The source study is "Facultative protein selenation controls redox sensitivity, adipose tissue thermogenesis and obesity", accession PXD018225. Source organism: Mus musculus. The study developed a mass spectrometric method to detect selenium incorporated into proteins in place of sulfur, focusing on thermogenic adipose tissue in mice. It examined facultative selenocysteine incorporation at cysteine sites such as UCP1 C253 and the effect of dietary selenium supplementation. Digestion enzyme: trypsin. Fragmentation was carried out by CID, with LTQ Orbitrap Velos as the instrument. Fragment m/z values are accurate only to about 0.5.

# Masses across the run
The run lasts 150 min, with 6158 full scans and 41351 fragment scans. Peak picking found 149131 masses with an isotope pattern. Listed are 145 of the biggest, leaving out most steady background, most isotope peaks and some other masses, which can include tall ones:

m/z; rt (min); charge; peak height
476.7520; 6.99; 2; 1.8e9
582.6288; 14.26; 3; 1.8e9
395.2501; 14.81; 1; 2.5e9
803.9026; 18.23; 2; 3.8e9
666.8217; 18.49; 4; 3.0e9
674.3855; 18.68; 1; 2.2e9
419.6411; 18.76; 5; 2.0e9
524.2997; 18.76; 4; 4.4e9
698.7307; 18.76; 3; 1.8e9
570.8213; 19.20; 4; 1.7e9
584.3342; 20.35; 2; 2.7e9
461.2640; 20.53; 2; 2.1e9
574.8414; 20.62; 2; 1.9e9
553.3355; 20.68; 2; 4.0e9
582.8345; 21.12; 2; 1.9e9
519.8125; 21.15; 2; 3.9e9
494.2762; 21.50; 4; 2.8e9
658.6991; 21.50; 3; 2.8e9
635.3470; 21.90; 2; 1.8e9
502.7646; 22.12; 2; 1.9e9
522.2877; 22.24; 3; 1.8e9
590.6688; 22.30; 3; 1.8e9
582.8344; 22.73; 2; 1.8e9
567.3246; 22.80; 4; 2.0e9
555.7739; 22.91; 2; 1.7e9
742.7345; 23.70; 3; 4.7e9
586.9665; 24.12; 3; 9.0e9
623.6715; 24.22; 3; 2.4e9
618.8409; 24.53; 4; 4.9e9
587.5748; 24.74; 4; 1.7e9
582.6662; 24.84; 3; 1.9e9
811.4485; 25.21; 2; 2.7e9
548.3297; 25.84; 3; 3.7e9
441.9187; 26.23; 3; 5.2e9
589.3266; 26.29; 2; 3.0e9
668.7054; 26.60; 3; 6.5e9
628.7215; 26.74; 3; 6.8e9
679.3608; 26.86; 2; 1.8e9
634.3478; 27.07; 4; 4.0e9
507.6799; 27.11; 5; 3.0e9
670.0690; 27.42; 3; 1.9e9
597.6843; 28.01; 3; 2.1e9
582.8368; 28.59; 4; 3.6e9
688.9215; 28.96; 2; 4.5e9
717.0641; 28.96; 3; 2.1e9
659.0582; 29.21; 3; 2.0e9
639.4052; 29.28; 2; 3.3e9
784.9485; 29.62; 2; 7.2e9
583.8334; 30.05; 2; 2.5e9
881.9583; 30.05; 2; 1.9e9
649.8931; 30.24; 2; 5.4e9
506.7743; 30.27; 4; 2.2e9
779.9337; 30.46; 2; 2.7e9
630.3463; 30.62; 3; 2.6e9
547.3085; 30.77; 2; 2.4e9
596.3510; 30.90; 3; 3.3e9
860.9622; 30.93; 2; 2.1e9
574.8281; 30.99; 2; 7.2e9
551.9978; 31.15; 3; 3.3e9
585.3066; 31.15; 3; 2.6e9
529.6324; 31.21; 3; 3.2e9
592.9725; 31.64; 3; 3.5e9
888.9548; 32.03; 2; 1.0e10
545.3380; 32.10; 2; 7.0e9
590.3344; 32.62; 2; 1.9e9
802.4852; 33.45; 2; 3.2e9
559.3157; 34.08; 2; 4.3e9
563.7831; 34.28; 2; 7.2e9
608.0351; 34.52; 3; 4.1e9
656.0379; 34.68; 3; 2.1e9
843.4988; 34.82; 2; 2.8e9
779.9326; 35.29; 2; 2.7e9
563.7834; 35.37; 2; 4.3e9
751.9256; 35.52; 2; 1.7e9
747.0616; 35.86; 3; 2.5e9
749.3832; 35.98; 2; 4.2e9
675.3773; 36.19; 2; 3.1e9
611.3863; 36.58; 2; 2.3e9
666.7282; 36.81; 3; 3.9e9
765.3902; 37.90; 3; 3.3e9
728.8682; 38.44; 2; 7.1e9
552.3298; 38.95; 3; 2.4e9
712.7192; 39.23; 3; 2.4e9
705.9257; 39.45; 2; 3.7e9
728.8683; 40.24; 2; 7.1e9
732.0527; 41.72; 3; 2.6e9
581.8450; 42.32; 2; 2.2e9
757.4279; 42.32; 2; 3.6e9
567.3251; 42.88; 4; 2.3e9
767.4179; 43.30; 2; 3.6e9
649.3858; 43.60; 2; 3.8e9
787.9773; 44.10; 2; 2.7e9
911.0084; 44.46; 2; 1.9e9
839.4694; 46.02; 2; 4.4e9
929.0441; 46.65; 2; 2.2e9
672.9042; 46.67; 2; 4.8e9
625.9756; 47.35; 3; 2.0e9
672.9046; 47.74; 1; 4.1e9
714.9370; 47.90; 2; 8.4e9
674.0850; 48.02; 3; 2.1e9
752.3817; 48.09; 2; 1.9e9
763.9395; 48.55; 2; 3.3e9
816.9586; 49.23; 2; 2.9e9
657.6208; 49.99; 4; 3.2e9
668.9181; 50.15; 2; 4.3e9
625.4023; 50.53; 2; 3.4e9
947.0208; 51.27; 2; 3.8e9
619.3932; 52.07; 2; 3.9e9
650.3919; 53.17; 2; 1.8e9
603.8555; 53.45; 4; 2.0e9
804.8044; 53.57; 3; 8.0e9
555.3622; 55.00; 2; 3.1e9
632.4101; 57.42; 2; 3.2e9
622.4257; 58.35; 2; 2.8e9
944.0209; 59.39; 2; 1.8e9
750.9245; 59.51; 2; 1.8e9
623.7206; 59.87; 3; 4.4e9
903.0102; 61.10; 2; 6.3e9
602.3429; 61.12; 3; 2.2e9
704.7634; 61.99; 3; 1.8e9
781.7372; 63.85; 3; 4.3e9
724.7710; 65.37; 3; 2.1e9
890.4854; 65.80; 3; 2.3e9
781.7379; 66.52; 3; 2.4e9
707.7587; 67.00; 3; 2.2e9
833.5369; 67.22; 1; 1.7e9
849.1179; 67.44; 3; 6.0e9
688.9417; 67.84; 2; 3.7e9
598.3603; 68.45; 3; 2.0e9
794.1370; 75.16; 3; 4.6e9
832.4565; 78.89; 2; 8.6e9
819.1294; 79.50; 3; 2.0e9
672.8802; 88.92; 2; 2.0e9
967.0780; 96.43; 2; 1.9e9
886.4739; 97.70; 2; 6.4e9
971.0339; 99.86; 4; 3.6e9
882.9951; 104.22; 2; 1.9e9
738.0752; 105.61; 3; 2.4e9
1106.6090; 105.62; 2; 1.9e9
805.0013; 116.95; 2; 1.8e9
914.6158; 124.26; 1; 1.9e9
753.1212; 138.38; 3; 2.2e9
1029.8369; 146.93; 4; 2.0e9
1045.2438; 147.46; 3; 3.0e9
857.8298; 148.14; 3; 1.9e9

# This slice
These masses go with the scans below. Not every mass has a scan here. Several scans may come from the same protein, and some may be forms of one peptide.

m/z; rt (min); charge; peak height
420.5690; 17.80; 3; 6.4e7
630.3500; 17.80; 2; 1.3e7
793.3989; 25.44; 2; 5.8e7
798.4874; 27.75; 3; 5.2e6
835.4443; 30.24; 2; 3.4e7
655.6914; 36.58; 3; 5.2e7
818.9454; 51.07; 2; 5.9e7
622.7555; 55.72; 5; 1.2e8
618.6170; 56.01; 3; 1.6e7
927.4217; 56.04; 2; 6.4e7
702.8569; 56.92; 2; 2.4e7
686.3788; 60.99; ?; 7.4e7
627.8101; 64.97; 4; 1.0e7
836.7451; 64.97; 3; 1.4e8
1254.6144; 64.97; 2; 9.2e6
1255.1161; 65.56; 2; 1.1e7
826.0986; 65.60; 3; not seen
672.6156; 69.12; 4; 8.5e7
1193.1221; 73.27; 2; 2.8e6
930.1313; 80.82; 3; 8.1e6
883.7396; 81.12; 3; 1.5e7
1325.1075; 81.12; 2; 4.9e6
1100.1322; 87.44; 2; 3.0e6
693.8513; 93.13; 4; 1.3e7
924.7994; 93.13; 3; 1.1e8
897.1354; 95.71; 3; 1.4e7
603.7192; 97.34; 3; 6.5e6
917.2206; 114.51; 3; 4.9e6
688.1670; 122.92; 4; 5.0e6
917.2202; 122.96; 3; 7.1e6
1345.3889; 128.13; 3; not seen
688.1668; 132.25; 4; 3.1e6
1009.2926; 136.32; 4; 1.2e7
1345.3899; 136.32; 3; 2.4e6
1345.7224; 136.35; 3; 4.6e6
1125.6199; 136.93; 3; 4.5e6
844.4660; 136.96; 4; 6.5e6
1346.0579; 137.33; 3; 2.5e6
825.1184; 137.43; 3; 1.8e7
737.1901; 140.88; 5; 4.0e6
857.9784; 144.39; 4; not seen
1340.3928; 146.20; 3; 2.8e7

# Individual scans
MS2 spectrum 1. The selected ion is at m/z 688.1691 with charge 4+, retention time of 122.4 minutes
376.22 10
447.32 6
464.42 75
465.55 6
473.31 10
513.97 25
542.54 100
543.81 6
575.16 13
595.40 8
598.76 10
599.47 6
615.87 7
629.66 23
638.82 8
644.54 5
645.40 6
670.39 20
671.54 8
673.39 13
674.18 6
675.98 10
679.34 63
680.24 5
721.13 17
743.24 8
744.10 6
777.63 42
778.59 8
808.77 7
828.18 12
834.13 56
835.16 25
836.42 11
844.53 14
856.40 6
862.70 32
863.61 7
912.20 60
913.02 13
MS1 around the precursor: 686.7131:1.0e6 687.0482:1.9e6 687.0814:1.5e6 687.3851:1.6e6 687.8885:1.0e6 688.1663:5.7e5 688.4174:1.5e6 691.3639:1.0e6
Best match: (+229.16)-ILEESLYAYEILGVPK(+229.16)PK(+229.16)
Assignment confidence: 90%
Runners-up: -
Protein: Dihydroxyacetone phosphate acyltransferase (Gnpat, P98192)
Marked peaks:
mz,ion
542.54,y6 2+
464.42,y4 2+
912.20,b14 2+
834.13,b12 2+
777.63,b11 2+
862.70,b13 2+
513.97,y5 2+
721.13,b10 2+
828.18,y11-H2O 2+
376.22,y1
473.31,y2

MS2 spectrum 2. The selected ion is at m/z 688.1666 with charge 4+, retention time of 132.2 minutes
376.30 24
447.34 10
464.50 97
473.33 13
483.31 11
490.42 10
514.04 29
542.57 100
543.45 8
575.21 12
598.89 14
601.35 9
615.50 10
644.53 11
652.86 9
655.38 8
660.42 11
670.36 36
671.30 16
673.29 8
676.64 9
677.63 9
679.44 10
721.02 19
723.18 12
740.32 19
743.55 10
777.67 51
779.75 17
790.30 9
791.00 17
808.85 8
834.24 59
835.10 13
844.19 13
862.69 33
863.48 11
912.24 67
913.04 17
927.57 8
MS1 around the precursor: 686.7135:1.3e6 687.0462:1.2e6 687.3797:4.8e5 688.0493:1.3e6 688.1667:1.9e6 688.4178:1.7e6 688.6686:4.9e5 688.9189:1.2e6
Same precursor as scan 1, but 10 min later. Recurring here: scan 1's b12 2+, b13 2+, b14 2+, y1, y2, y4 2+, y5 2+ and y6 2+.
Best match: (+229.16)-ILEESLYAYEILGVPK(+229.16)PK(+229.16)
Assignment confidence: 90%
Runners-up: -
Protein: Dihydroxyacetone phosphate acyltransferase (Gnpat, P98192)
Marked peaks:
mz,ion
542.57,y6 2+
464.50,y4 2+
912.24,b14 2+
834.24,b12 2+
777.67,b11 2+
862.69,b13 2+
514.04,y5 2+
376.30,y1
721.02,b10 2+
473.33,y2
927.57,y4
655.38,y8 2+

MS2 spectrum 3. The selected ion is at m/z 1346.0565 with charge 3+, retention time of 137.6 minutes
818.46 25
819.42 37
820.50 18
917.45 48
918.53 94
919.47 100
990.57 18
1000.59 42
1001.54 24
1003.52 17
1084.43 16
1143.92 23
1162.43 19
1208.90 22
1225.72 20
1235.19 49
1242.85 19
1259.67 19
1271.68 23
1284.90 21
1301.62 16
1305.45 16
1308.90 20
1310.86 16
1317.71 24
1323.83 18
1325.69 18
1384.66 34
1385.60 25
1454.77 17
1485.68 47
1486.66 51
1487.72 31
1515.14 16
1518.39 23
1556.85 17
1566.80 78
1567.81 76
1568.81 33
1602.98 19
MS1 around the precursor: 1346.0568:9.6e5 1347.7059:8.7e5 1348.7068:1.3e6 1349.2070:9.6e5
Best match: (+229.16)-AMQAAGQIPATALLPTMTPDGLAVTPTPVPVVGSQM(+15.99)TR picked at isotope +2
Assignment confidence: 45%
Runners-up: (+229.16)-AMQAAGQIPATALLPTMTPDGLAVTPTPVP(+15.99)VVGSQMTR picked at isotope +2 (confidence 10%)
The doubt is over which residue is modified.
Protein: Splicing factor U2AF 65 kDa subunit (U2af2, P26369), if the peptide is right
Marked peaks for the first candidate:
mz,ion
1566.80,b14
1567.81,b14 M+1
1486.66,y14 M+1
1485.68,y14
1000.59,b8
1384.66,y13
1385.60,y13 M+1
1001.54,b8 M+1
1225.72,b23 2+ or y24-H2O 2+
990.57,y9
1325.69,b25 2+

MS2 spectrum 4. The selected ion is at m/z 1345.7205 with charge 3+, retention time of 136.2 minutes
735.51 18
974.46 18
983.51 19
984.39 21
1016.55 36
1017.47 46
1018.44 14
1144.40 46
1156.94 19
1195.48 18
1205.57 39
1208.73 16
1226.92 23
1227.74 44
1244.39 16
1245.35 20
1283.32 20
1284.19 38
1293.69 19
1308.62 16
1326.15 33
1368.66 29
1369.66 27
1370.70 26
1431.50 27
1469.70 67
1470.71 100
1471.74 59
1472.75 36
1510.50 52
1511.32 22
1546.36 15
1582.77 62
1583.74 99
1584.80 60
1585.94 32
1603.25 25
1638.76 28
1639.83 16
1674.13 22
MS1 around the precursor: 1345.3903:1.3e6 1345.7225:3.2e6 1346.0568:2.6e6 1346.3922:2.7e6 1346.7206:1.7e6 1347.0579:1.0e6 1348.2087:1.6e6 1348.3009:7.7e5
Best match: (+229.16)-AM(+15.99)QAAGQIPATALLPTMTPDGLAVTPTPVPVVGSQMTR picked at isotope +1
Assignment confidence: 45%
Runners-up: (+229.16)-AM(+15.99)QAAGQ(+0.98)IPATALLPTMTPDGLAVTPTPVPVVGSQMTR (confidence 5%); (+229.16)-AM(+15.99)Q(+0.98)AAGQIPATALLPTMTPDGLAVTPTPVPVVGSQMTR (confidence 5%)
The extra dalton could be deamidation or an isotope peak.
Protein: Splicing factor U2AF 65 kDa subunit (U2af2, P26369), if the peptide is right
Marked peaks for the first candidate:
mz,ion
1469.70,y14 or b13
1582.77,b14
1016.55,b8
1368.66,y13
1369.66,y13 M+1
1226.92,y24 2+
1283.32,b24 2+ or y25 2+
735.51,y14 2+ or b13 2+
974.46,y9
1639.83,y16

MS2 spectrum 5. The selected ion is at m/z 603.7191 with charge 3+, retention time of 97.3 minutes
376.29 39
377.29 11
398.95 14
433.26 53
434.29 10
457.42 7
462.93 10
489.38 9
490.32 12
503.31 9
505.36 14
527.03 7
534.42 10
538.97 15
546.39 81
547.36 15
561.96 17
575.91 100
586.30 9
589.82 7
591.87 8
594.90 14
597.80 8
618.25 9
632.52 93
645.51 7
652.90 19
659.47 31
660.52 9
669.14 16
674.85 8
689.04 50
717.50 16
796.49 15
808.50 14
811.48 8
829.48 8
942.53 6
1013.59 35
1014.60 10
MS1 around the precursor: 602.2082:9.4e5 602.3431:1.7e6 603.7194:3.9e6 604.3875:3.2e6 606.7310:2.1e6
Best match: (+229.16)-VVNLSSIAHLIGK(+229.16)
Assignment confidence: 99%
Runners-up: -
Protein: Retinol dehydrogenase 12 (Rdh12, Q8BYK4)
Marked peaks:
mz,ion
575.91,b9 2+
632.52,b10 2+
546.39,y3
433.26,y2
689.04,b11 2+
376.29,y1
1013.59,b8
659.47,y4
717.50,b12 2+
547.36,y3 M+1
796.49,y5
398.95,y5 2+
377.29,y1 M+1
1014.60,b8 M+1
462.93,b7-H2O 2+
534.42,y8 2+
660.52,y4 M+1
597.80,p-H2O 3+
811.48,b6-H2O
829.48,b6
942.53,b7

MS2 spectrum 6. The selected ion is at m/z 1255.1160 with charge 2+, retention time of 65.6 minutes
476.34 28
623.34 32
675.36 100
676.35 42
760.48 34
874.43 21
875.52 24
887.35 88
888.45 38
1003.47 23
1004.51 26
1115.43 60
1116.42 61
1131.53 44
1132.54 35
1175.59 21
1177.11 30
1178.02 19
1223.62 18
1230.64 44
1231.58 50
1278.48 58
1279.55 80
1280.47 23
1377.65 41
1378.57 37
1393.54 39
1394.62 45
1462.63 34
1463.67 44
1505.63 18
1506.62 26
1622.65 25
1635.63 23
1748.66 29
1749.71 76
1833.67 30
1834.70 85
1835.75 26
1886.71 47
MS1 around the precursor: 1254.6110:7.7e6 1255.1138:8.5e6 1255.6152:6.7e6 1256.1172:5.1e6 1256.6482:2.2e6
Best match: (+229.16)-FVFHNEQVYC(+125.05)PDC(+125.05)AK(+229.16) picked at isotope +1
Assignment confidence: 75%
Runners-up: (+229.16)-FVFHNEQ(+0.98)VYC(+125.05)PDC(+125.05)AK(+229.16) (confidence 20%)
The extra dalton could be deamidation or an isotope peak.
Protein: Four and a half LIM domains protein 1 (Fhl1, P97447)
Marked peaks for the first candidate:
mz,ion
675.36,y3
887.35,y5
1115.43,y6
1278.48,y7
1230.64,b8
1131.53,b7
676.35,y3 M+1
1377.65,y8
1393.54,b9
888.45,y5 M+1
1378.57,y8 M+1
1132.54,b7 M+1
760.48,b4
623.34,b3
1833.67,b12
1748.66,y11
476.34,b2
1003.47,b6
874.43,b5
1505.63,y9

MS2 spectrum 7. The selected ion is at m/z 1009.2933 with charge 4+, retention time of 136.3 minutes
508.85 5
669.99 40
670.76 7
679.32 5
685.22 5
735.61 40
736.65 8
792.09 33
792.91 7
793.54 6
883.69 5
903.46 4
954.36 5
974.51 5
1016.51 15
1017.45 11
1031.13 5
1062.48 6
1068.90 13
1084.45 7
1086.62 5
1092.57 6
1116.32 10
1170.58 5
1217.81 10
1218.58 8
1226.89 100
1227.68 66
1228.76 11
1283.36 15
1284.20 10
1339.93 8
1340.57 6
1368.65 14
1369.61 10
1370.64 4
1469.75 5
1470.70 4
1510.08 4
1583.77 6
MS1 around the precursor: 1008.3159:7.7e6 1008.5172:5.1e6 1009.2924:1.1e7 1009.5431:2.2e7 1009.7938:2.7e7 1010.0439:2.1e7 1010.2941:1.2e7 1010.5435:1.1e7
Best match: (+229.16)-AM(+15.99)QAAGQIPATALLPTMTPDGLAVTPTPVPVVGSQMTR
Assignment confidence: 90%
Runners-up: -
Protein: Splicing factor U2AF 65 kDa subunit (U2af2, P26369)
Marked peaks:
mz,ion
1226.89,y24 2+
735.61,y14 2+ or b13 2+
792.09,b14 2+
1016.51,b8
1283.36,y25 2+ or b24 2+
1368.65,y13
1017.45,b8 M+1
1217.81,y24-H2O 2+
1369.61,y13 M+1
1339.93,y26 2+
679.32,y6
974.51,y9
1170.58,y11
1510.08,y30 2+
903.46,b7

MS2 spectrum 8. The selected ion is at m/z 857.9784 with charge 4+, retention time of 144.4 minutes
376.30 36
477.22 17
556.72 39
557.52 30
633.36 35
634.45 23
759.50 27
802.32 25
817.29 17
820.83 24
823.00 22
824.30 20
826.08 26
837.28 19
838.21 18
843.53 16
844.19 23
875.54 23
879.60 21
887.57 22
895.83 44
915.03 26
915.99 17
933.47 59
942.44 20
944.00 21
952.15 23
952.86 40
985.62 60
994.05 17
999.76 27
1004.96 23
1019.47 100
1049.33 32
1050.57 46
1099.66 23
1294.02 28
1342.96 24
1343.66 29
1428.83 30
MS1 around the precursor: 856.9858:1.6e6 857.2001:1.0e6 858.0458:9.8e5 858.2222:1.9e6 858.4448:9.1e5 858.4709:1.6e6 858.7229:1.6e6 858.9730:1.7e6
Best match: unidentified

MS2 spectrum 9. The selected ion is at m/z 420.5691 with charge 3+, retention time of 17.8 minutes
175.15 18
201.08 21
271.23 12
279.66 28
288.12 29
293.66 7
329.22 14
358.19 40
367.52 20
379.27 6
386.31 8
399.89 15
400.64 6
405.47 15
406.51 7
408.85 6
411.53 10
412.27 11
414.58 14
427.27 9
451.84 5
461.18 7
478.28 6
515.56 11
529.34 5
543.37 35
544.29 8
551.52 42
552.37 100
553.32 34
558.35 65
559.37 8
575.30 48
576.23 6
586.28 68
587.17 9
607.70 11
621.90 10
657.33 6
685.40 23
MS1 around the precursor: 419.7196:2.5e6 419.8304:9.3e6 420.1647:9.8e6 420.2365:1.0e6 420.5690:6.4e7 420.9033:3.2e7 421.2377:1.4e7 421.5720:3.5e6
Best match: (+229.16)-QC(+125.05)VPFRR
Assignment confidence: 95%
Runners-up: -
Protein: Large ribosomal subunit protein uL22 (Rpl17, Q9CPR4)
Marked peaks:
mz,ion
586.28,b2
558.35,a2
575.30,y4
358.19,b1
543.37,b6 2+
288.12,y4 2+
685.40,b3
175.15,y1
414.58,p-H2O 3+
587.17,b2 M+1
461.18,y3-NH3
576.23,y4 M+1
478.28,y3
657.33,a3
451.84,y6 2+

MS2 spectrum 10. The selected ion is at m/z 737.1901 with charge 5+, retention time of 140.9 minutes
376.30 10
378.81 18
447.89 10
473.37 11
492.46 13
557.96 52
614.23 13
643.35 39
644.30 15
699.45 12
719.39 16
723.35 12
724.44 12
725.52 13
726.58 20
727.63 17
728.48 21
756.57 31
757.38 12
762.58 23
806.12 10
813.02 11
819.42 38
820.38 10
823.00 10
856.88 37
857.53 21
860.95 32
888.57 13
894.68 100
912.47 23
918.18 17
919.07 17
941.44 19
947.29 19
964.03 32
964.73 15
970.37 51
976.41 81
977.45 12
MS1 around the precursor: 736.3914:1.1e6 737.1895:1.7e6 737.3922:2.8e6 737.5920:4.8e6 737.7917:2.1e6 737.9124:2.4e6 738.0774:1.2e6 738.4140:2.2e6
Best match: not identified

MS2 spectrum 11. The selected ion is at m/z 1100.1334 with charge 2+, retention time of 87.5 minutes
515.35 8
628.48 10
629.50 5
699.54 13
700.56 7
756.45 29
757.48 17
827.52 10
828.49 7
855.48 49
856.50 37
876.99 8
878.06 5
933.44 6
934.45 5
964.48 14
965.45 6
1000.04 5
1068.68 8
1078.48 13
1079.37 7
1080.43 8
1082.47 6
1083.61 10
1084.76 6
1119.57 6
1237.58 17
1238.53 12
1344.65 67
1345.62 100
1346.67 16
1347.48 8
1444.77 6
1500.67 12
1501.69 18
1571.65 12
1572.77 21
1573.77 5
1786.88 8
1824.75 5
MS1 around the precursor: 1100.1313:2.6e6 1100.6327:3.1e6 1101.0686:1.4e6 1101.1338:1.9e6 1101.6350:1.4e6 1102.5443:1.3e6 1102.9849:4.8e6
Best match: (+229.16)-AITIAGVPQSVTEC(+125.05)VK(+229.16)
Assignment confidence: 90%
Runners-up: -
Protein: Poly(rC)-binding protein 1 (Pcbp1, P60335)
Marked peaks:
mz,ion
1344.65,y9
855.48,b7
756.45,b6
757.48,b6 M+1
699.54,b5
1571.65,y12
1500.67,y11
827.52,a7
628.48,b4
1080.43,b9
515.35,b3
700.56,b5 M+1
1119.57,y7
933.44,y5
629.50,b4 M+1

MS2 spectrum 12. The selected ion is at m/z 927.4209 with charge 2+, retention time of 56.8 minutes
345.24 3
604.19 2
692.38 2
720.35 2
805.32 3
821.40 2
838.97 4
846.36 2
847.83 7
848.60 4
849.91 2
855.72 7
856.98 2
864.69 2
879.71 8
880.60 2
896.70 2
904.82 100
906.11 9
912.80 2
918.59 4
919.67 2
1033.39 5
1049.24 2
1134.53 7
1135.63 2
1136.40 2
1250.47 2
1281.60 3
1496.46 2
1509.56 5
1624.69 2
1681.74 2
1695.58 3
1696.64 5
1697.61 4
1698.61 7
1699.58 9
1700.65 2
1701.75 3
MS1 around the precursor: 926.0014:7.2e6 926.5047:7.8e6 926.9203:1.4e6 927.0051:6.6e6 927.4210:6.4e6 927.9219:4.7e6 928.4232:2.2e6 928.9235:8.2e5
Best match: (+229.16)-DC(+125.05)FTC(+125.05)SNC(+125.05)K(+229.16)
Assignment confidence: 90%
Runners-up: -
Protein: Four and a half LIM domains protein 1 (Fhl1, P97447)
Marked peaks:
mz,ion
1134.53,y6
1509.56,y8
1033.39,y5
918.59,p-H2O 2+
345.24,b1
1281.60,y7
805.32,y4
604.19,y2
692.38,a3
720.35,b3
821.40,b4
1135.63,y6 M+1
1136.40,b6
1250.47,b7

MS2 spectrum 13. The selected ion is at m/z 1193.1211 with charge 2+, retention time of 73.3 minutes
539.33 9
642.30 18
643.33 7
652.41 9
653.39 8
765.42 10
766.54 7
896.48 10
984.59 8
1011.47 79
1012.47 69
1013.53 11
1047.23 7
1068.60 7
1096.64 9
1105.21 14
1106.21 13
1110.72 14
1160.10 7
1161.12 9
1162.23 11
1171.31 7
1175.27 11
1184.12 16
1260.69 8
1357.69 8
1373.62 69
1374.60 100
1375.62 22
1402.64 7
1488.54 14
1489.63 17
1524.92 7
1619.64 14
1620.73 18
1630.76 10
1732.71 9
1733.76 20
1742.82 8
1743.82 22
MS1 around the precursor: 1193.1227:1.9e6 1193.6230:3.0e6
Best match: (+229.16)-DGHLLMDGGYINN(+0.98)LPADIAR
Assignment confidence: 40%
Runners-up: (+229.16)-DGHLLMDGGYINNLPADIAR picked at isotope +1 (confidence 35%); (+229.16)-DGHLLMDGGYIN(+0.98)NLPADIAR (confidence 15%)
The extra dalton could be deamidation or an isotope peak.
Protein: Patatin-like phospholipase domain-containing protein 6 (Pnpla6, Q3TRM4)
Marked peaks for the first candidate:
mz,ion
1374.60,y13
1011.47,b7
1373.62,a11
1375.62,y13 M+1
1743.82,b14
1733.76,y16
642.30,y6
1620.73,y15
1489.63,y14
1184.12,p-H2O 2+
1630.76,b13
765.42,b5
896.48,b6
652.41,b4
539.33,b3
984.59,y9
1357.69,y13-NH3
1260.69,y11
1068.60,b8
643.33,y6 M+1

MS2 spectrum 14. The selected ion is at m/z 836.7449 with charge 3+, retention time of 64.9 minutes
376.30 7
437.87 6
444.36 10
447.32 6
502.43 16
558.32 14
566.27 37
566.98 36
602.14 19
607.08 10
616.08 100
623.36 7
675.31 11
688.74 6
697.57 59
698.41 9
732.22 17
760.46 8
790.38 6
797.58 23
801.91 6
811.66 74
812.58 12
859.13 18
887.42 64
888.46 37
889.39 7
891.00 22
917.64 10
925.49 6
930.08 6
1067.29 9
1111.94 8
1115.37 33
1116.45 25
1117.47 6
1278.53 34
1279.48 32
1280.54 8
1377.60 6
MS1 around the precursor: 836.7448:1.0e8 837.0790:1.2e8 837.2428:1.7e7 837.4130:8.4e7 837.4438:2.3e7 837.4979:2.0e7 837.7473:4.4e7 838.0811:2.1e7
Best match: (+229.16)-FVFHNEQVYC(+125.05)PDC(+125.05)AK(+229.16)
Assignment confidence: 99%
Runners-up: -
Protein: Four and a half LIM domains protein 1 (Fhl1, P97447)
Marked peaks:
mz,ion
616.08,b8 2+
811.66,b10 2+
887.42,y5
697.57,b9 2+
566.27,b7 2+
888.46,y5 M+1
1278.53,y7
1115.37,y6
1279.48,y7 M+1
1116.45,y6 M+1
502.43,b6 2+
558.32,y6 2+
675.31,y3
607.08,b8-H2O 2+
444.36,y5 2+
917.64,b12 2+
1067.29,b14 2+
760.46,b4
623.36,b3
376.30,y1
1377.60,y8
447.32,y2
790.38,y4
437.87,b5 2+

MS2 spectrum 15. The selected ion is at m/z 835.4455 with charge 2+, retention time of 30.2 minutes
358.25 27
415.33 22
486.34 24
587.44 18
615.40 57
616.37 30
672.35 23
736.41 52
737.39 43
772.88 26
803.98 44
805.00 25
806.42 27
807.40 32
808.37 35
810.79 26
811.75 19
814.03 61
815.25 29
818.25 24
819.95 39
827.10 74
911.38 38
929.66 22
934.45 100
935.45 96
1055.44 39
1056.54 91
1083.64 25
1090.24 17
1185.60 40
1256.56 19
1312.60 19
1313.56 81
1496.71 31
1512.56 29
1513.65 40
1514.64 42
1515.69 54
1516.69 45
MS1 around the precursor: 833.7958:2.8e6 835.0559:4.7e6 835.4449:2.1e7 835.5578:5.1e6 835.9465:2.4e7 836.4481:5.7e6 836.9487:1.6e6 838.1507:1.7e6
Best match: (+229.16)-QGAEGYVPTSYLR
Assignment confidence: 99%
Runners-up: -
Protein: Cdc42-interacting protein 4 (Trip10, Q8CJ53)
Marked peaks:
mz,ion
934.45,b7
615.40,b4
736.41,y6
1055.44,y9
616.37,b4 M+1
358.25,b1
486.34,b3
818.25,b6-NH3 or y7-NH3
672.35,b5
415.33,b2
1312.60,y12
587.44,a4

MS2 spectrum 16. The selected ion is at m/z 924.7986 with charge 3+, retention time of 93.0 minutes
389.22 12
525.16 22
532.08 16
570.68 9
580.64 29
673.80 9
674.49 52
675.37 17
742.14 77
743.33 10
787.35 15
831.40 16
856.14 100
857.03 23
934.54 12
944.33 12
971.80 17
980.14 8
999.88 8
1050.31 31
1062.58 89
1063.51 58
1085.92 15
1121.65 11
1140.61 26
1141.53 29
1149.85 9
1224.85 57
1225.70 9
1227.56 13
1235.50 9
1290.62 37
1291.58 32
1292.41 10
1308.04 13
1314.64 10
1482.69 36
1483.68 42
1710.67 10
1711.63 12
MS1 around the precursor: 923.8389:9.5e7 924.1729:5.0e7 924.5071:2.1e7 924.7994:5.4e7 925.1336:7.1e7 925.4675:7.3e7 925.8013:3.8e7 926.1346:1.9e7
Best match: (+229.16)-VMTIPYQPMPASSPVIC(+125.05)AGGQDR
Assignment confidence: 90%
Runners-up: -
Protein: Poly(rC)-binding protein 1 (Pcbp1, P60335)
Marked peaks:
mz,ion
856.14,y16 2+
1062.58,b7
742.14,y14 2+
1063.51,b7 M+1
674.49,b4
1483.68,y14 M+1
1290.62,b9
1482.69,y14
1291.58,b9 M+1
1050.31,y19 2+
1141.53,b8-H2O
1140.61,y10
971.80,b16 2+
675.37,b4 M+1
831.40,y7
532.08,y5 or b7 2+
1085.92,b17 2+
1227.56,y11
944.33,y8
934.54,b6
1314.64,y12
1710.67,y16
1149.85,b19 2+
570.68,y10 2+

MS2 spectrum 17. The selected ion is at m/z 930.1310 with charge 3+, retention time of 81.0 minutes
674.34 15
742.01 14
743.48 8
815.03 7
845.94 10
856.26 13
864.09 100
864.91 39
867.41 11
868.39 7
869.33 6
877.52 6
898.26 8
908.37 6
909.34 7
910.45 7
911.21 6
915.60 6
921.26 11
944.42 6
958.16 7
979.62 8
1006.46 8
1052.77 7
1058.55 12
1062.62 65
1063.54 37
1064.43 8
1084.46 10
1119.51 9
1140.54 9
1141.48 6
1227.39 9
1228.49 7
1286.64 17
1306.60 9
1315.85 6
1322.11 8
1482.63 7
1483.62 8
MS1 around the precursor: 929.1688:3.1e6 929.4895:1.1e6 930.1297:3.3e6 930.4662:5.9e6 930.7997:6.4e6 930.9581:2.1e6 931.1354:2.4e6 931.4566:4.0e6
Relative to scan 16, this peptide measures about 16.00 Da heavier. The peaks in common include that scan's b4, b7, y8, y10, y11, y14 and y14 2+. Shifted by that mass, divided by the ion's charge: that scan's b9 to 1306.60, b16 2+ to 979.62, y16 2+ to 864.09.
Best match: (+229.16)-VMTIPYQPM(+15.99)PASSPVIC(+125.05)AGGQDR
Assignment confidence: 90%
Runners-up: -
Protein: Poly(rC)-binding protein 1 (Pcbp1, P60335)
Marked peaks:
mz,ion
864.09,y16 2+
1062.62,b7
1063.54,b7 M+1
674.34,b4
742.01,y14 2+
1084.46,b17-H2O 2+
1227.39,y11
1140.54,y10
1306.60,b9
979.62,b16 2+
1482.63,y14
1228.49,y11 M+1
944.42,y8

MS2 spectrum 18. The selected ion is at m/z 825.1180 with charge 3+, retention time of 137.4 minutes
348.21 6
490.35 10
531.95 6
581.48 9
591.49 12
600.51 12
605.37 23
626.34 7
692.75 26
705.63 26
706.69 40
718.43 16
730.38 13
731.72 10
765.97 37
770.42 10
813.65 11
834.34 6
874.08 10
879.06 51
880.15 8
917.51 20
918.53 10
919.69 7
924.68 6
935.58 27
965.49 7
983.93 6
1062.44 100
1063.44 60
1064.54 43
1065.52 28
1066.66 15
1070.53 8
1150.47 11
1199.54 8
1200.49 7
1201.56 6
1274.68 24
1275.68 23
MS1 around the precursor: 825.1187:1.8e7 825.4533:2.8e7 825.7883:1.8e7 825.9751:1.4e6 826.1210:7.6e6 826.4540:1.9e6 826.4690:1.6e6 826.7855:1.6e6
Best match: (+229.16)-LLGLSGFFPLHPMMITNAER
Assignment confidence: 90%
Runners-up: -
Protein: Small ribosomal subunit protein bS16m (Mrps16, Q9CPX7)
Marked peaks:
mz,ion
1062.44,y9
1063.44,y9 M+1
706.69,b11 2+
1274.68,b10
1275.68,b10 M+1
917.51,b7
600.51,y10 2+
1150.47,b19 2+
918.53,b7 M+1
770.42,b6
1199.54,y10
626.34,b4
1200.49,y10 M+1
965.49,y8
983.93,b16-H2O 2+
531.95,y9 2+
834.34,y7
924.68,y16 2+

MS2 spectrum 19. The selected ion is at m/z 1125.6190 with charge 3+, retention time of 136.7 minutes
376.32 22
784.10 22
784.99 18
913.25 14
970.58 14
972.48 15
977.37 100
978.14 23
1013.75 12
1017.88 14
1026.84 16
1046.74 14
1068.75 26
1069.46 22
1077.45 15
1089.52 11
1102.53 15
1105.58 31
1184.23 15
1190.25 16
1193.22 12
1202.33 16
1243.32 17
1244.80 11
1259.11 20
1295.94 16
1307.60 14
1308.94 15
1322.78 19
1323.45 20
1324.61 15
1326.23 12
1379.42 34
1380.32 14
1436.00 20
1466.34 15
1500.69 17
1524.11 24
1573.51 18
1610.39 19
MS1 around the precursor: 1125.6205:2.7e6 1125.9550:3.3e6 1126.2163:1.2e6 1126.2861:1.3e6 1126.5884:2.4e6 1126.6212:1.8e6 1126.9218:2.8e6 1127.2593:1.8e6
Best match: (+229.16)-VC(+125.05)TQLLVSRPDEENITSYLQLIEK(+229.16)
Assignment confidence: 99%
Runners-up: -
Protein: Protein Smaug homolog 2 (Samd4b, Q80XS6)
Marked peaks:
mz,ion
1379.42,b21 2+
1524.11,y23 2+
376.32,y1
784.10,b11 2+
1259.11,b19 2+
1436.00,b22 2+
1322.78,b20 2+
1500.69,b23 2+
1202.33,b18 2+
1026.84,b15 2+
1077.45,b16 2+
972.48,y6
913.25,b13 2+
1193.22,b18-H2O 2+
1089.52,y16 2+

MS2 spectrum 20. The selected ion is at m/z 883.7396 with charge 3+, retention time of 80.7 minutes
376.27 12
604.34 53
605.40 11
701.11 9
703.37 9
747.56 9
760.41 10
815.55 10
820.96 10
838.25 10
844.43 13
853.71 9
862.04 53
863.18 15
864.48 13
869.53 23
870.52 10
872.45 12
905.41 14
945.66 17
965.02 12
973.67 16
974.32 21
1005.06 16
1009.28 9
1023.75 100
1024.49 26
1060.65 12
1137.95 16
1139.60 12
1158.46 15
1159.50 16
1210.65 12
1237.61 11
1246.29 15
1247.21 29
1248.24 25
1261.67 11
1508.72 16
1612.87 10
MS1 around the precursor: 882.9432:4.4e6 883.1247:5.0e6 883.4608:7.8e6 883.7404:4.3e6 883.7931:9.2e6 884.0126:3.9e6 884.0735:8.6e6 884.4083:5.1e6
Best match: (+229.16)-TYADYESVNEC(+125.05)MEGVC(+125.05)K(+229.16)
Assignment confidence: 90%
Runners-up: -
Protein: Enhancer of rudimentary homolog (Erh, P84089)
Marked peaks:
mz,ion
1023.75,b15 2+
604.34,y2
974.32,b14 2+
945.66,b13 2+
1137.95,b16 2+
1158.46,b8
376.27,y1
965.02,b14-H2O 2+
605.40,y2 M+1
815.55,b11 2+
760.41,y4
703.37,y3
701.11,b10 2+

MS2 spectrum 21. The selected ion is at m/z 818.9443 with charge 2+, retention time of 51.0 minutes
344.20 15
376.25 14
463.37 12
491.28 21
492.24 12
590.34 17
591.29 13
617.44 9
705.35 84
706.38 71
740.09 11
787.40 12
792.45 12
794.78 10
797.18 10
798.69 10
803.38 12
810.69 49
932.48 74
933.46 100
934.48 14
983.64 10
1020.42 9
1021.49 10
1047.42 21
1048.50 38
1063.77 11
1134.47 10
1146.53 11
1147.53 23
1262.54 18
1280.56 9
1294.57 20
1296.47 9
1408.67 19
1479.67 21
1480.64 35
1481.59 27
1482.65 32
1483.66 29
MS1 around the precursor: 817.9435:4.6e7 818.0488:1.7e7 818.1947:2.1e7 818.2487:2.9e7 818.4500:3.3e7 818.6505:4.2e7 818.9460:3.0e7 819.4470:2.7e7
Best match: (+229.16)-NFVDSC(+125.05)LQK(+229.16)
Assignment confidence: 99%
Runners-up: -
Protein: Serine/threonine-protein kinase TAO1 (Taok1, Q5F2E8) (or a close relative)
Marked peaks:
mz,ion
705.35,b4
932.48,y5
1047.42,y6
491.28,b2
590.34,b3
344.20,b1
376.25,y1
463.37,a2
792.45,b5
1146.53,y7
1020.42,b6
617.44,y3

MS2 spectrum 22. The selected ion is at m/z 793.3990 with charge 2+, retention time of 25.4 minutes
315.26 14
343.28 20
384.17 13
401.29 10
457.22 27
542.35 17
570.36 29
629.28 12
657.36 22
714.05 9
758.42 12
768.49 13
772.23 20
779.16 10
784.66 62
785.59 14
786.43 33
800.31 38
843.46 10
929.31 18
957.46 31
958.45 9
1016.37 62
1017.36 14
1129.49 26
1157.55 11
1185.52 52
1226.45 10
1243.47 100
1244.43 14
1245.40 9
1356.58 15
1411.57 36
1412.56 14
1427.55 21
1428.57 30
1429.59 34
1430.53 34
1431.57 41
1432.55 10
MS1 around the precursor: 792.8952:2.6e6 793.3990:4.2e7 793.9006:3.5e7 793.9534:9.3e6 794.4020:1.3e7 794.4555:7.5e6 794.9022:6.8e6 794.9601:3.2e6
Best match: (+229.16)-INISEGNC(+125.05)PER
Assignment confidence: 99%
Runners-up: -
Protein: Poly(rC)-binding protein 1 (Pcbp1, P60335) (or a close relative)
Marked peaks:
mz,ion
1243.47,y10
1016.37,y8
784.66,p-H2O 2+
1185.52,b8
800.31,y6
1411.57,b10
786.43,b5
957.46,b7
570.36,b3
457.22,b2
1129.49,y9
657.36,b4
343.28,b1
929.31,y7
542.35,a3
1017.36,y8 M+1
1412.56,b10 M+1
315.26,a1
1244.43,y10 M+1
384.17,y3-NH3
768.49,b5-H2O
758.42,a5
629.28,y4
1157.55,a8
401.29,y3
1226.45,y10-NH3
843.46,b6
958.45,b7 M+1

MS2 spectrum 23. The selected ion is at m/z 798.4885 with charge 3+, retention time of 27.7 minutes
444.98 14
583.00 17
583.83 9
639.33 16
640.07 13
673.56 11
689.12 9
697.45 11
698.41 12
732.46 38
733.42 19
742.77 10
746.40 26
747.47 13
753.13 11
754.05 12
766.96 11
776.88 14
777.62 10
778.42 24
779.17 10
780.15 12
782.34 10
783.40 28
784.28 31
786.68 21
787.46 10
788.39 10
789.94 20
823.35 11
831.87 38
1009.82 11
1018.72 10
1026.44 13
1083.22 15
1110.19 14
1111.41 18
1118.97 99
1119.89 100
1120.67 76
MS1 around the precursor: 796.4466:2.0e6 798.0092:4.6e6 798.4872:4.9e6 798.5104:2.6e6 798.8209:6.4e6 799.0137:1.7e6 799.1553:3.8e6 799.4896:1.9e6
Best match: (+229.16)-LK(+229.16)ETAYIVERPSTAK(+229.16)
Assignment confidence: 99%
Runners-up: -
Protein: Bcl-2-associated transcription factor 1 (Bclaf1, Q8K019)
Marked peaks:
mz,ion
732.46,y5
831.87,b10 2+
783.40,y12 2+
733.42,y5 M+1
583.00,b6 2+
639.33,b7 2+
444.98,y6 2+
1026.44,y14 2+
1009.82,b14 2+
673.56,b14 3+
689.12,b8 2+

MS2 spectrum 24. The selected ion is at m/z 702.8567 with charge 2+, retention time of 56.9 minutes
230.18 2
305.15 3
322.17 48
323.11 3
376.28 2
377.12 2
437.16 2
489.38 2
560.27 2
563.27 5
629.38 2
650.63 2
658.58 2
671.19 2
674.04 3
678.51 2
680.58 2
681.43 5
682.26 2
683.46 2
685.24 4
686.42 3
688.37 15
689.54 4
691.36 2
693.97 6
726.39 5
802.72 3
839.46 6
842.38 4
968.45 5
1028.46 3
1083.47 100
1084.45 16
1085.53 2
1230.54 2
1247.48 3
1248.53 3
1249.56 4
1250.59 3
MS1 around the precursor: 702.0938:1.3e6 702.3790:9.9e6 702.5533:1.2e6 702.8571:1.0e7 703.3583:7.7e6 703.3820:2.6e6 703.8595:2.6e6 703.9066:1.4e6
Best match: (+229.16)-FGEYIEDFR
Assignment confidence: 99%
Runners-up: -
Protein: GRAM domain-containing protein 4 (Gramd4, Q8CB44)
Marked peaks:
mz,ion
1083.47,b7
322.17,y2
1084.45,b7 M+1
839.46,b5
693.97,p-H2O 2+
726.39,b4
968.45,b6
563.27,b3
842.38,y6
305.15,y2-NH3
1028.46,y8
1230.54,b8
437.16,y3

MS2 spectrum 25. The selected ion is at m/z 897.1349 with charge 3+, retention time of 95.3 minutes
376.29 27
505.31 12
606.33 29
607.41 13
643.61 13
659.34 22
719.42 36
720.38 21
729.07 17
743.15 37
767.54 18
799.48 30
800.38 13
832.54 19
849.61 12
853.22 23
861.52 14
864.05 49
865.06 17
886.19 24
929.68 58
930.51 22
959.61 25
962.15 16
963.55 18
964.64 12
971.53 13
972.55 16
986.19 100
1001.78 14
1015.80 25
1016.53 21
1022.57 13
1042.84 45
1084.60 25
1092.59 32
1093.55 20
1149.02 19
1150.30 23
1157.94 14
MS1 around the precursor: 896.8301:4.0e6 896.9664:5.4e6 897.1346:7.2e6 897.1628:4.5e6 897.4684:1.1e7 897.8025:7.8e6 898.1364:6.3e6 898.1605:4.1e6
Best match: (+229.16)-INPYMSSPC(+125.05)HIEMILTEK(+229.16)
Assignment confidence: 99%
Runners-up: -
Protein: Large ribosomal subunit protein uL22 (Rpl17, Q9CPR4)
Marked peaks:
mz,ion
986.19,b14 2+
929.68,b13 2+
864.05,b12 2+
1042.84,b15 2+
743.15,b10 2+
719.42,y4
1092.59,y7
799.48,b11 2+
606.33,y3
376.29,y1
720.38,y4 M+1
1093.55,y7 M+1
1149.02,b17-NH3 2+ or b17-H2O 2+
832.54,y5
963.55,y6
1157.94,b17 2+
607.41,y3 M+1
1022.57,b7
964.64,y6 M+1
505.31,y2

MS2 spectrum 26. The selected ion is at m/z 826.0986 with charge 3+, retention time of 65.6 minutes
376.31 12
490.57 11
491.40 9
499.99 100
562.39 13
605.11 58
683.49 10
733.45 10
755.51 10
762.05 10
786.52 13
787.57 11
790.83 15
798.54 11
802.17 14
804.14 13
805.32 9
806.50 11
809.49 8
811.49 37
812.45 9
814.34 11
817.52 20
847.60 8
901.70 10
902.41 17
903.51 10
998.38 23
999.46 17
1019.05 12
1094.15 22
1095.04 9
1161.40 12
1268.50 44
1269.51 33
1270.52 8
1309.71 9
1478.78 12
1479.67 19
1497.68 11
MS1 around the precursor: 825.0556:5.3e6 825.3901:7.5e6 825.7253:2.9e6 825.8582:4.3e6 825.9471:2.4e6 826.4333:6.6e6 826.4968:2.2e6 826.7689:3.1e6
Best match: (+229.16)-FVEQLGSYDPLPN(+0.98)SHGEK(+229.16)
Assignment confidence: 98%
Runners-up: -
Protein: Small ribosomal subunit protein bS16m (Mrps16, Q9CPX7)
Marked peaks:
mz,ion
499.99,y7 2+
605.11,y9 2+
1268.50,b9
1269.51,b9 M+1
998.38,y7
999.46,y7 M+1
786.52,y5
562.39,y3
1478.78,b11
376.31,y1
683.49,b10 2+
901.70,y6
733.45,b4

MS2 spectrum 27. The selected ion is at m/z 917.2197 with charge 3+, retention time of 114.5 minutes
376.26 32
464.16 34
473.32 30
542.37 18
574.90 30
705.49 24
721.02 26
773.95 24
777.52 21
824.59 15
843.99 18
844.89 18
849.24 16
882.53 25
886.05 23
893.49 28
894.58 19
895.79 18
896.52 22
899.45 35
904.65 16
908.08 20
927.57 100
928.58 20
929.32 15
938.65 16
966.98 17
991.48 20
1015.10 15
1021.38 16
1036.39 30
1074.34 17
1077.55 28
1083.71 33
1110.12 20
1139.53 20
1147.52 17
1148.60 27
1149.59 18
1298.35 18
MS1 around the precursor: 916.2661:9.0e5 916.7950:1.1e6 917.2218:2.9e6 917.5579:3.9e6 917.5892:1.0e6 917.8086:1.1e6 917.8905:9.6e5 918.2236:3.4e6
The same neutral mass as scan 2, in a different charge state, but 18 min earlier. The peaks in common include scan 2's b10 2+, b11 2+, y1, y2, y4, y4 2+ and y6 2+.
Best match: (+229.16)-ILEESLYAYEILGVPK(+229.16)PK(+229.16)
Assignment confidence: 90%
Runners-up: -
Protein: Dihydroxyacetone phosphate acyltransferase (Gnpat, P98192)
Marked peaks:
mz,ion
927.57,y4
464.16,y4 2+
1083.71,y6
376.26,y1
574.90,b8 2+
473.32,y2
1077.55,b7
1148.60,b8
721.02,b10 2+
896.52,b6-H2O
777.52,b11 2+
928.58,y4 M+1
1149.59,b8 M+1
542.37,y6 2+
1074.34,y15-H2O 2+
1147.52,y16 2+

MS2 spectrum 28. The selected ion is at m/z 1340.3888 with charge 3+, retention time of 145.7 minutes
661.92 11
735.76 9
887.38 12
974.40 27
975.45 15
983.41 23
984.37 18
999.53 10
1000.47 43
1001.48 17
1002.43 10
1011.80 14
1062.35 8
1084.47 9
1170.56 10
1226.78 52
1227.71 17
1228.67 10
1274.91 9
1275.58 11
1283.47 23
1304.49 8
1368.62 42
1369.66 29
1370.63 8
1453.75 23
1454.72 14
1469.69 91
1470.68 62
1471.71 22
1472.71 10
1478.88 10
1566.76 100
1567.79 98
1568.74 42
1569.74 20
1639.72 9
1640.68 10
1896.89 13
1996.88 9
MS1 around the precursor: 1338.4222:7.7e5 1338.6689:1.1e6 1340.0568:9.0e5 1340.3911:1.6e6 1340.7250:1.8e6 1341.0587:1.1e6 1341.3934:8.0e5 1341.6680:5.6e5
Best match: (+229.16)-AMQAAGQIPATALLPTMTPDGLAVTPTPVPVVGSQMTR picked at isotope +1
Assignment confidence: 80%
Runners-up: -
Protein: Splicing factor U2AF 65 kDa subunit (U2af2, P26369), if the peptide is right
Marked peaks:
mz,ion
1566.76,b14
1567.79,b14 M+1
1469.69,y14
1470.68,y14 M+1
1226.78,y24 2+
1000.47,b8
1368.62,y13
1568.74,y15
1369.66,y13 M+1
974.40,y9
1283.47,y25 2+
983.41,b8-NH3
1453.75,b13
1569.74,y15 M+1
984.37,b8-NH3 M+1
1001.48,b8 M+1
975.45,y9 M+1
1454.72,b13 M+1
1011.80,y20 2+
887.38,b7
1275.58,b24 2+
1170.56,y11
1640.68,y16 M+1
735.76,y14 2+
1996.88,b18
1639.72,y16
1062.35,y21 2+

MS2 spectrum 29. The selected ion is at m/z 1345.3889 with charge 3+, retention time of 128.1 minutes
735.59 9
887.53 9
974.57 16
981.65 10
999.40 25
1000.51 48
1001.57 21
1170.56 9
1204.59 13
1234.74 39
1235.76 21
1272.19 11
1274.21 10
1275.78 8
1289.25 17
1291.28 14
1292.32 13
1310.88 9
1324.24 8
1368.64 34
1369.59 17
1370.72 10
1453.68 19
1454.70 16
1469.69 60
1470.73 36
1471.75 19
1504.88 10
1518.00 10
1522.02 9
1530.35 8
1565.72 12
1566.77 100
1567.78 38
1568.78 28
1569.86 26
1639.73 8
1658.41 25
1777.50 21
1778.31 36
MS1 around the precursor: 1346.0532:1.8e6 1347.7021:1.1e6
The same neutral mass as scan 7, in a different charge state, but 8 min earlier. A modification may sit on another residue here, which would move the fragments between the two sites. The peaks in common include scan 7's y9, y11 and y13.
Best match: (+229.16)-AMQAAGQIPATALLPTM(+15.99)TPDGLAVTPTPVPVVGSQMTR
Assignment confidence: 90%
Runners-up: -
Protein: Splicing factor U2AF 65 kDa subunit (U2af2, P26369)
Marked peaks:
mz,ion
1566.77,b14
1469.69,y14
1000.51,b8
1234.74,y24 2+
1567.78,b14 M+1
1470.73,y14 M+1
1368.64,y13
1568.78,y15
1569.86,y15 M+1
1001.57,b8 M+1
1453.68,b13
1369.59,y13 M+1
974.57,y9
1454.70,b13 M+1
1291.28,y25 2+
1565.72,y31-NH3 2+ or y31-H2O 2+
1274.21,b24-H2O 2+
1518.00,y30 2+
1170.56,y11
887.53,b7
1522.02,b29-H2O 2+
735.59,y14 2+
1639.73,y16

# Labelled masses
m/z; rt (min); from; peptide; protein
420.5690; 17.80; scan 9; (+229.16)-QC(+125.05)VPFRR; Rpl17
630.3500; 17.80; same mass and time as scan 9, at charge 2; (+229.16)-QC(+125.05)VPFRR; Rpl17
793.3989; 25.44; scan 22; (+229.16)-INISEGNC(+125.05)PER; Pcbp1 (or a close relative)
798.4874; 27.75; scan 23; (+229.16)-LK(+229.16)ETAYIVERPSTAK(+229.16); Bclaf1
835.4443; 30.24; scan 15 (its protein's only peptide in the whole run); (+229.16)-QGAEGYVPTSYLR; Trip10 (rests on one peptide)
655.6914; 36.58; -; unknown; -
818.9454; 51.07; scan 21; (+229.16)-NFVDSC(+125.05)LQK(+229.16); Taok1 (or a close relative)
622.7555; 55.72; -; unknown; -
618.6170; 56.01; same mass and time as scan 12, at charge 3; (+229.16)-DC(+125.05)FTC(+125.05)SNC(+125.05)K(+229.16); Fhl1
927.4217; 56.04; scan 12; (+229.16)-DC(+125.05)FTC(+125.05)SNC(+125.05)K(+229.16); Fhl1
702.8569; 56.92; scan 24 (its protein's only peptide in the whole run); (+229.16)-FGEYIEDFR; Gramd4 (rests on one peptide)
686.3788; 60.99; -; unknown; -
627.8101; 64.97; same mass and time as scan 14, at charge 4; (+229.16)-FVFHNEQVYC(+125.05)PDC(+125.05)AK(+229.16); Fhl1
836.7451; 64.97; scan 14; (+229.16)-FVFHNEQVYC(+125.05)PDC(+125.05)AK(+229.16); Fhl1
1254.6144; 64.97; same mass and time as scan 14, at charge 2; (+229.16)-FVFHNEQVYC(+125.05)PDC(+125.05)AK(+229.16); Fhl1
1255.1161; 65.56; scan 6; (+229.16)-FVFHNEQVYC(+125.05)PDC(+125.05)AK(+229.16) picked at isotope +1 (uncertain); Fhl1
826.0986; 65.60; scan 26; (+229.16)-FVEQLGSYDPLPN(+0.98)SHGEK(+229.16); Mrps16
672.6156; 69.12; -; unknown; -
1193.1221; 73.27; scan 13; (+229.16)-DGHLLMDGGYINN(+0.98)LPADIAR (uncertain); Pnpla6
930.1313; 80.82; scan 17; (+229.16)-VMTIPYQPM(+15.99)PASSPVIC(+125.05)AGGQDR; Pcbp1
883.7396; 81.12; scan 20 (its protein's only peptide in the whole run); (+229.16)-TYADYESVNEC(+125.05)MEGVC(+125.05)K(+229.16); Erh (rests on one peptide)
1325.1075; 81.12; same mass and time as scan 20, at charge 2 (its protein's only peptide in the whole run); (+229.16)-TYADYESVNEC(+125.05)MEGVC(+125.05)K(+229.16); Erh (rests on one peptide)
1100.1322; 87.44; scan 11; (+229.16)-AITIAGVPQSVTEC(+125.05)VK(+229.16); Pcbp1
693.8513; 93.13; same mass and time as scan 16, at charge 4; (+229.16)-VMTIPYQPMPASSPVIC(+125.05)AGGQDR; Pcbp1
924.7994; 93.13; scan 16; (+229.16)-VMTIPYQPMPASSPVIC(+125.05)AGGQDR; Pcbp1
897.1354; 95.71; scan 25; (+229.16)-INPYMSSPC(+125.05)HIEMILTEK(+229.16); Rpl17
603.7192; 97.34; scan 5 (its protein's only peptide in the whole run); (+229.16)-VVNLSSIAHLIGK(+229.16); Rdh12 (rests on one peptide)
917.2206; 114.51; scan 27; (+229.16)-ILEESLYAYEILGVPK(+229.16)PK(+229.16); Gnpat
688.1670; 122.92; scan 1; (+229.16)-ILEESLYAYEILGVPK(+229.16)PK(+229.16); Gnpat
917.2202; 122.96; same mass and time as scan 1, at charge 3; (+229.16)-ILEESLYAYEILGVPK(+229.16)PK(+229.16); Gnpat
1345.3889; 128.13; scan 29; (+229.16)-AMQAAGQIPATALLPTM(+15.99)TPDGLAVTPTPVPVVGSQMTR; U2af2
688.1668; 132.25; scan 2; (+229.16)-ILEESLYAYEILGVPK(+229.16)PK(+229.16); Gnpat
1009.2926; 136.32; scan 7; (+229.16)-AM(+15.99)QAAGQIPATALLPTMTPDGLAVTPTPVPVVGSQMTR; U2af2
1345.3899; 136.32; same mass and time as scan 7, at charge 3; (+229.16)-AM(+15.99)QAAGQIPATALLPTMTPDGLAVTPTPVPVVGSQMTR; U2af2
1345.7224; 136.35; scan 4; (+229.16)-AM(+15.99)QAAGQIPATALLPTMTPDGLAVTPTPVPVVGSQMTR picked at isotope +1 (only a guess); U2af2, if the peptide is right
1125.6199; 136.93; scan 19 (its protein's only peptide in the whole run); (+229.16)-VC(+125.05)TQLLVSRPDEENITSYLQLIEK(+229.16); Samd4b (rests on one peptide)
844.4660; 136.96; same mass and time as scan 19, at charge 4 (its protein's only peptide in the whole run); (+229.16)-VC(+125.05)TQLLVSRPDEENITSYLQLIEK(+229.16); Samd4b (rests on one peptide)
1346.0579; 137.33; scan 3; (+229.16)-AMQAAGQIPATALLPTMTPDGLAVTPTPVPVVGSQM(+15.99)TR picked at isotope +2 (only a guess); U2af2, if the peptide is right
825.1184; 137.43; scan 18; (+229.16)-LLGLSGFFPLHPMMITNAER; Mrps16
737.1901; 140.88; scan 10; unknown; -
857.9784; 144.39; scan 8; unknown; -
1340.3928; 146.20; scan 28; (+229.16)-AMQAAGQIPATALLPTMTPDGLAVTPTPVPVVGSQMTR picked at isotope +1 (uncertain); U2af2, if the peptide is right

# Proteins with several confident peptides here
- Scans 6, 12 and 14: 2 peptides of Four and a half LIM domains protein 1 (Fhl1, P97447). These scans cover residues 125-133 and 264-278 of its 280 residues.
- Scans 9 and 25: 2 peptides of Large ribosomal subunit protein uL22 (Rpl17, Q9CPR4). These scans cover residues 56-62 and 136-153 of its 184 residues.
- Scans 11, 16, 17 and 22: 3 peptides of Poly(rC)-binding protein 1 (Pcbp1, P60335). These scans cover residues 47-57, 145-160 and 178-200 of its 356 residues. 1 of the peptides could also come from a close relative.
- Scans 18 and 26: 2 peptides of Small ribosomal subunit protein bS16m (Mrps16, Q9CPX7). These scans cover residues 47-64 and 90-109 of its 135 residues.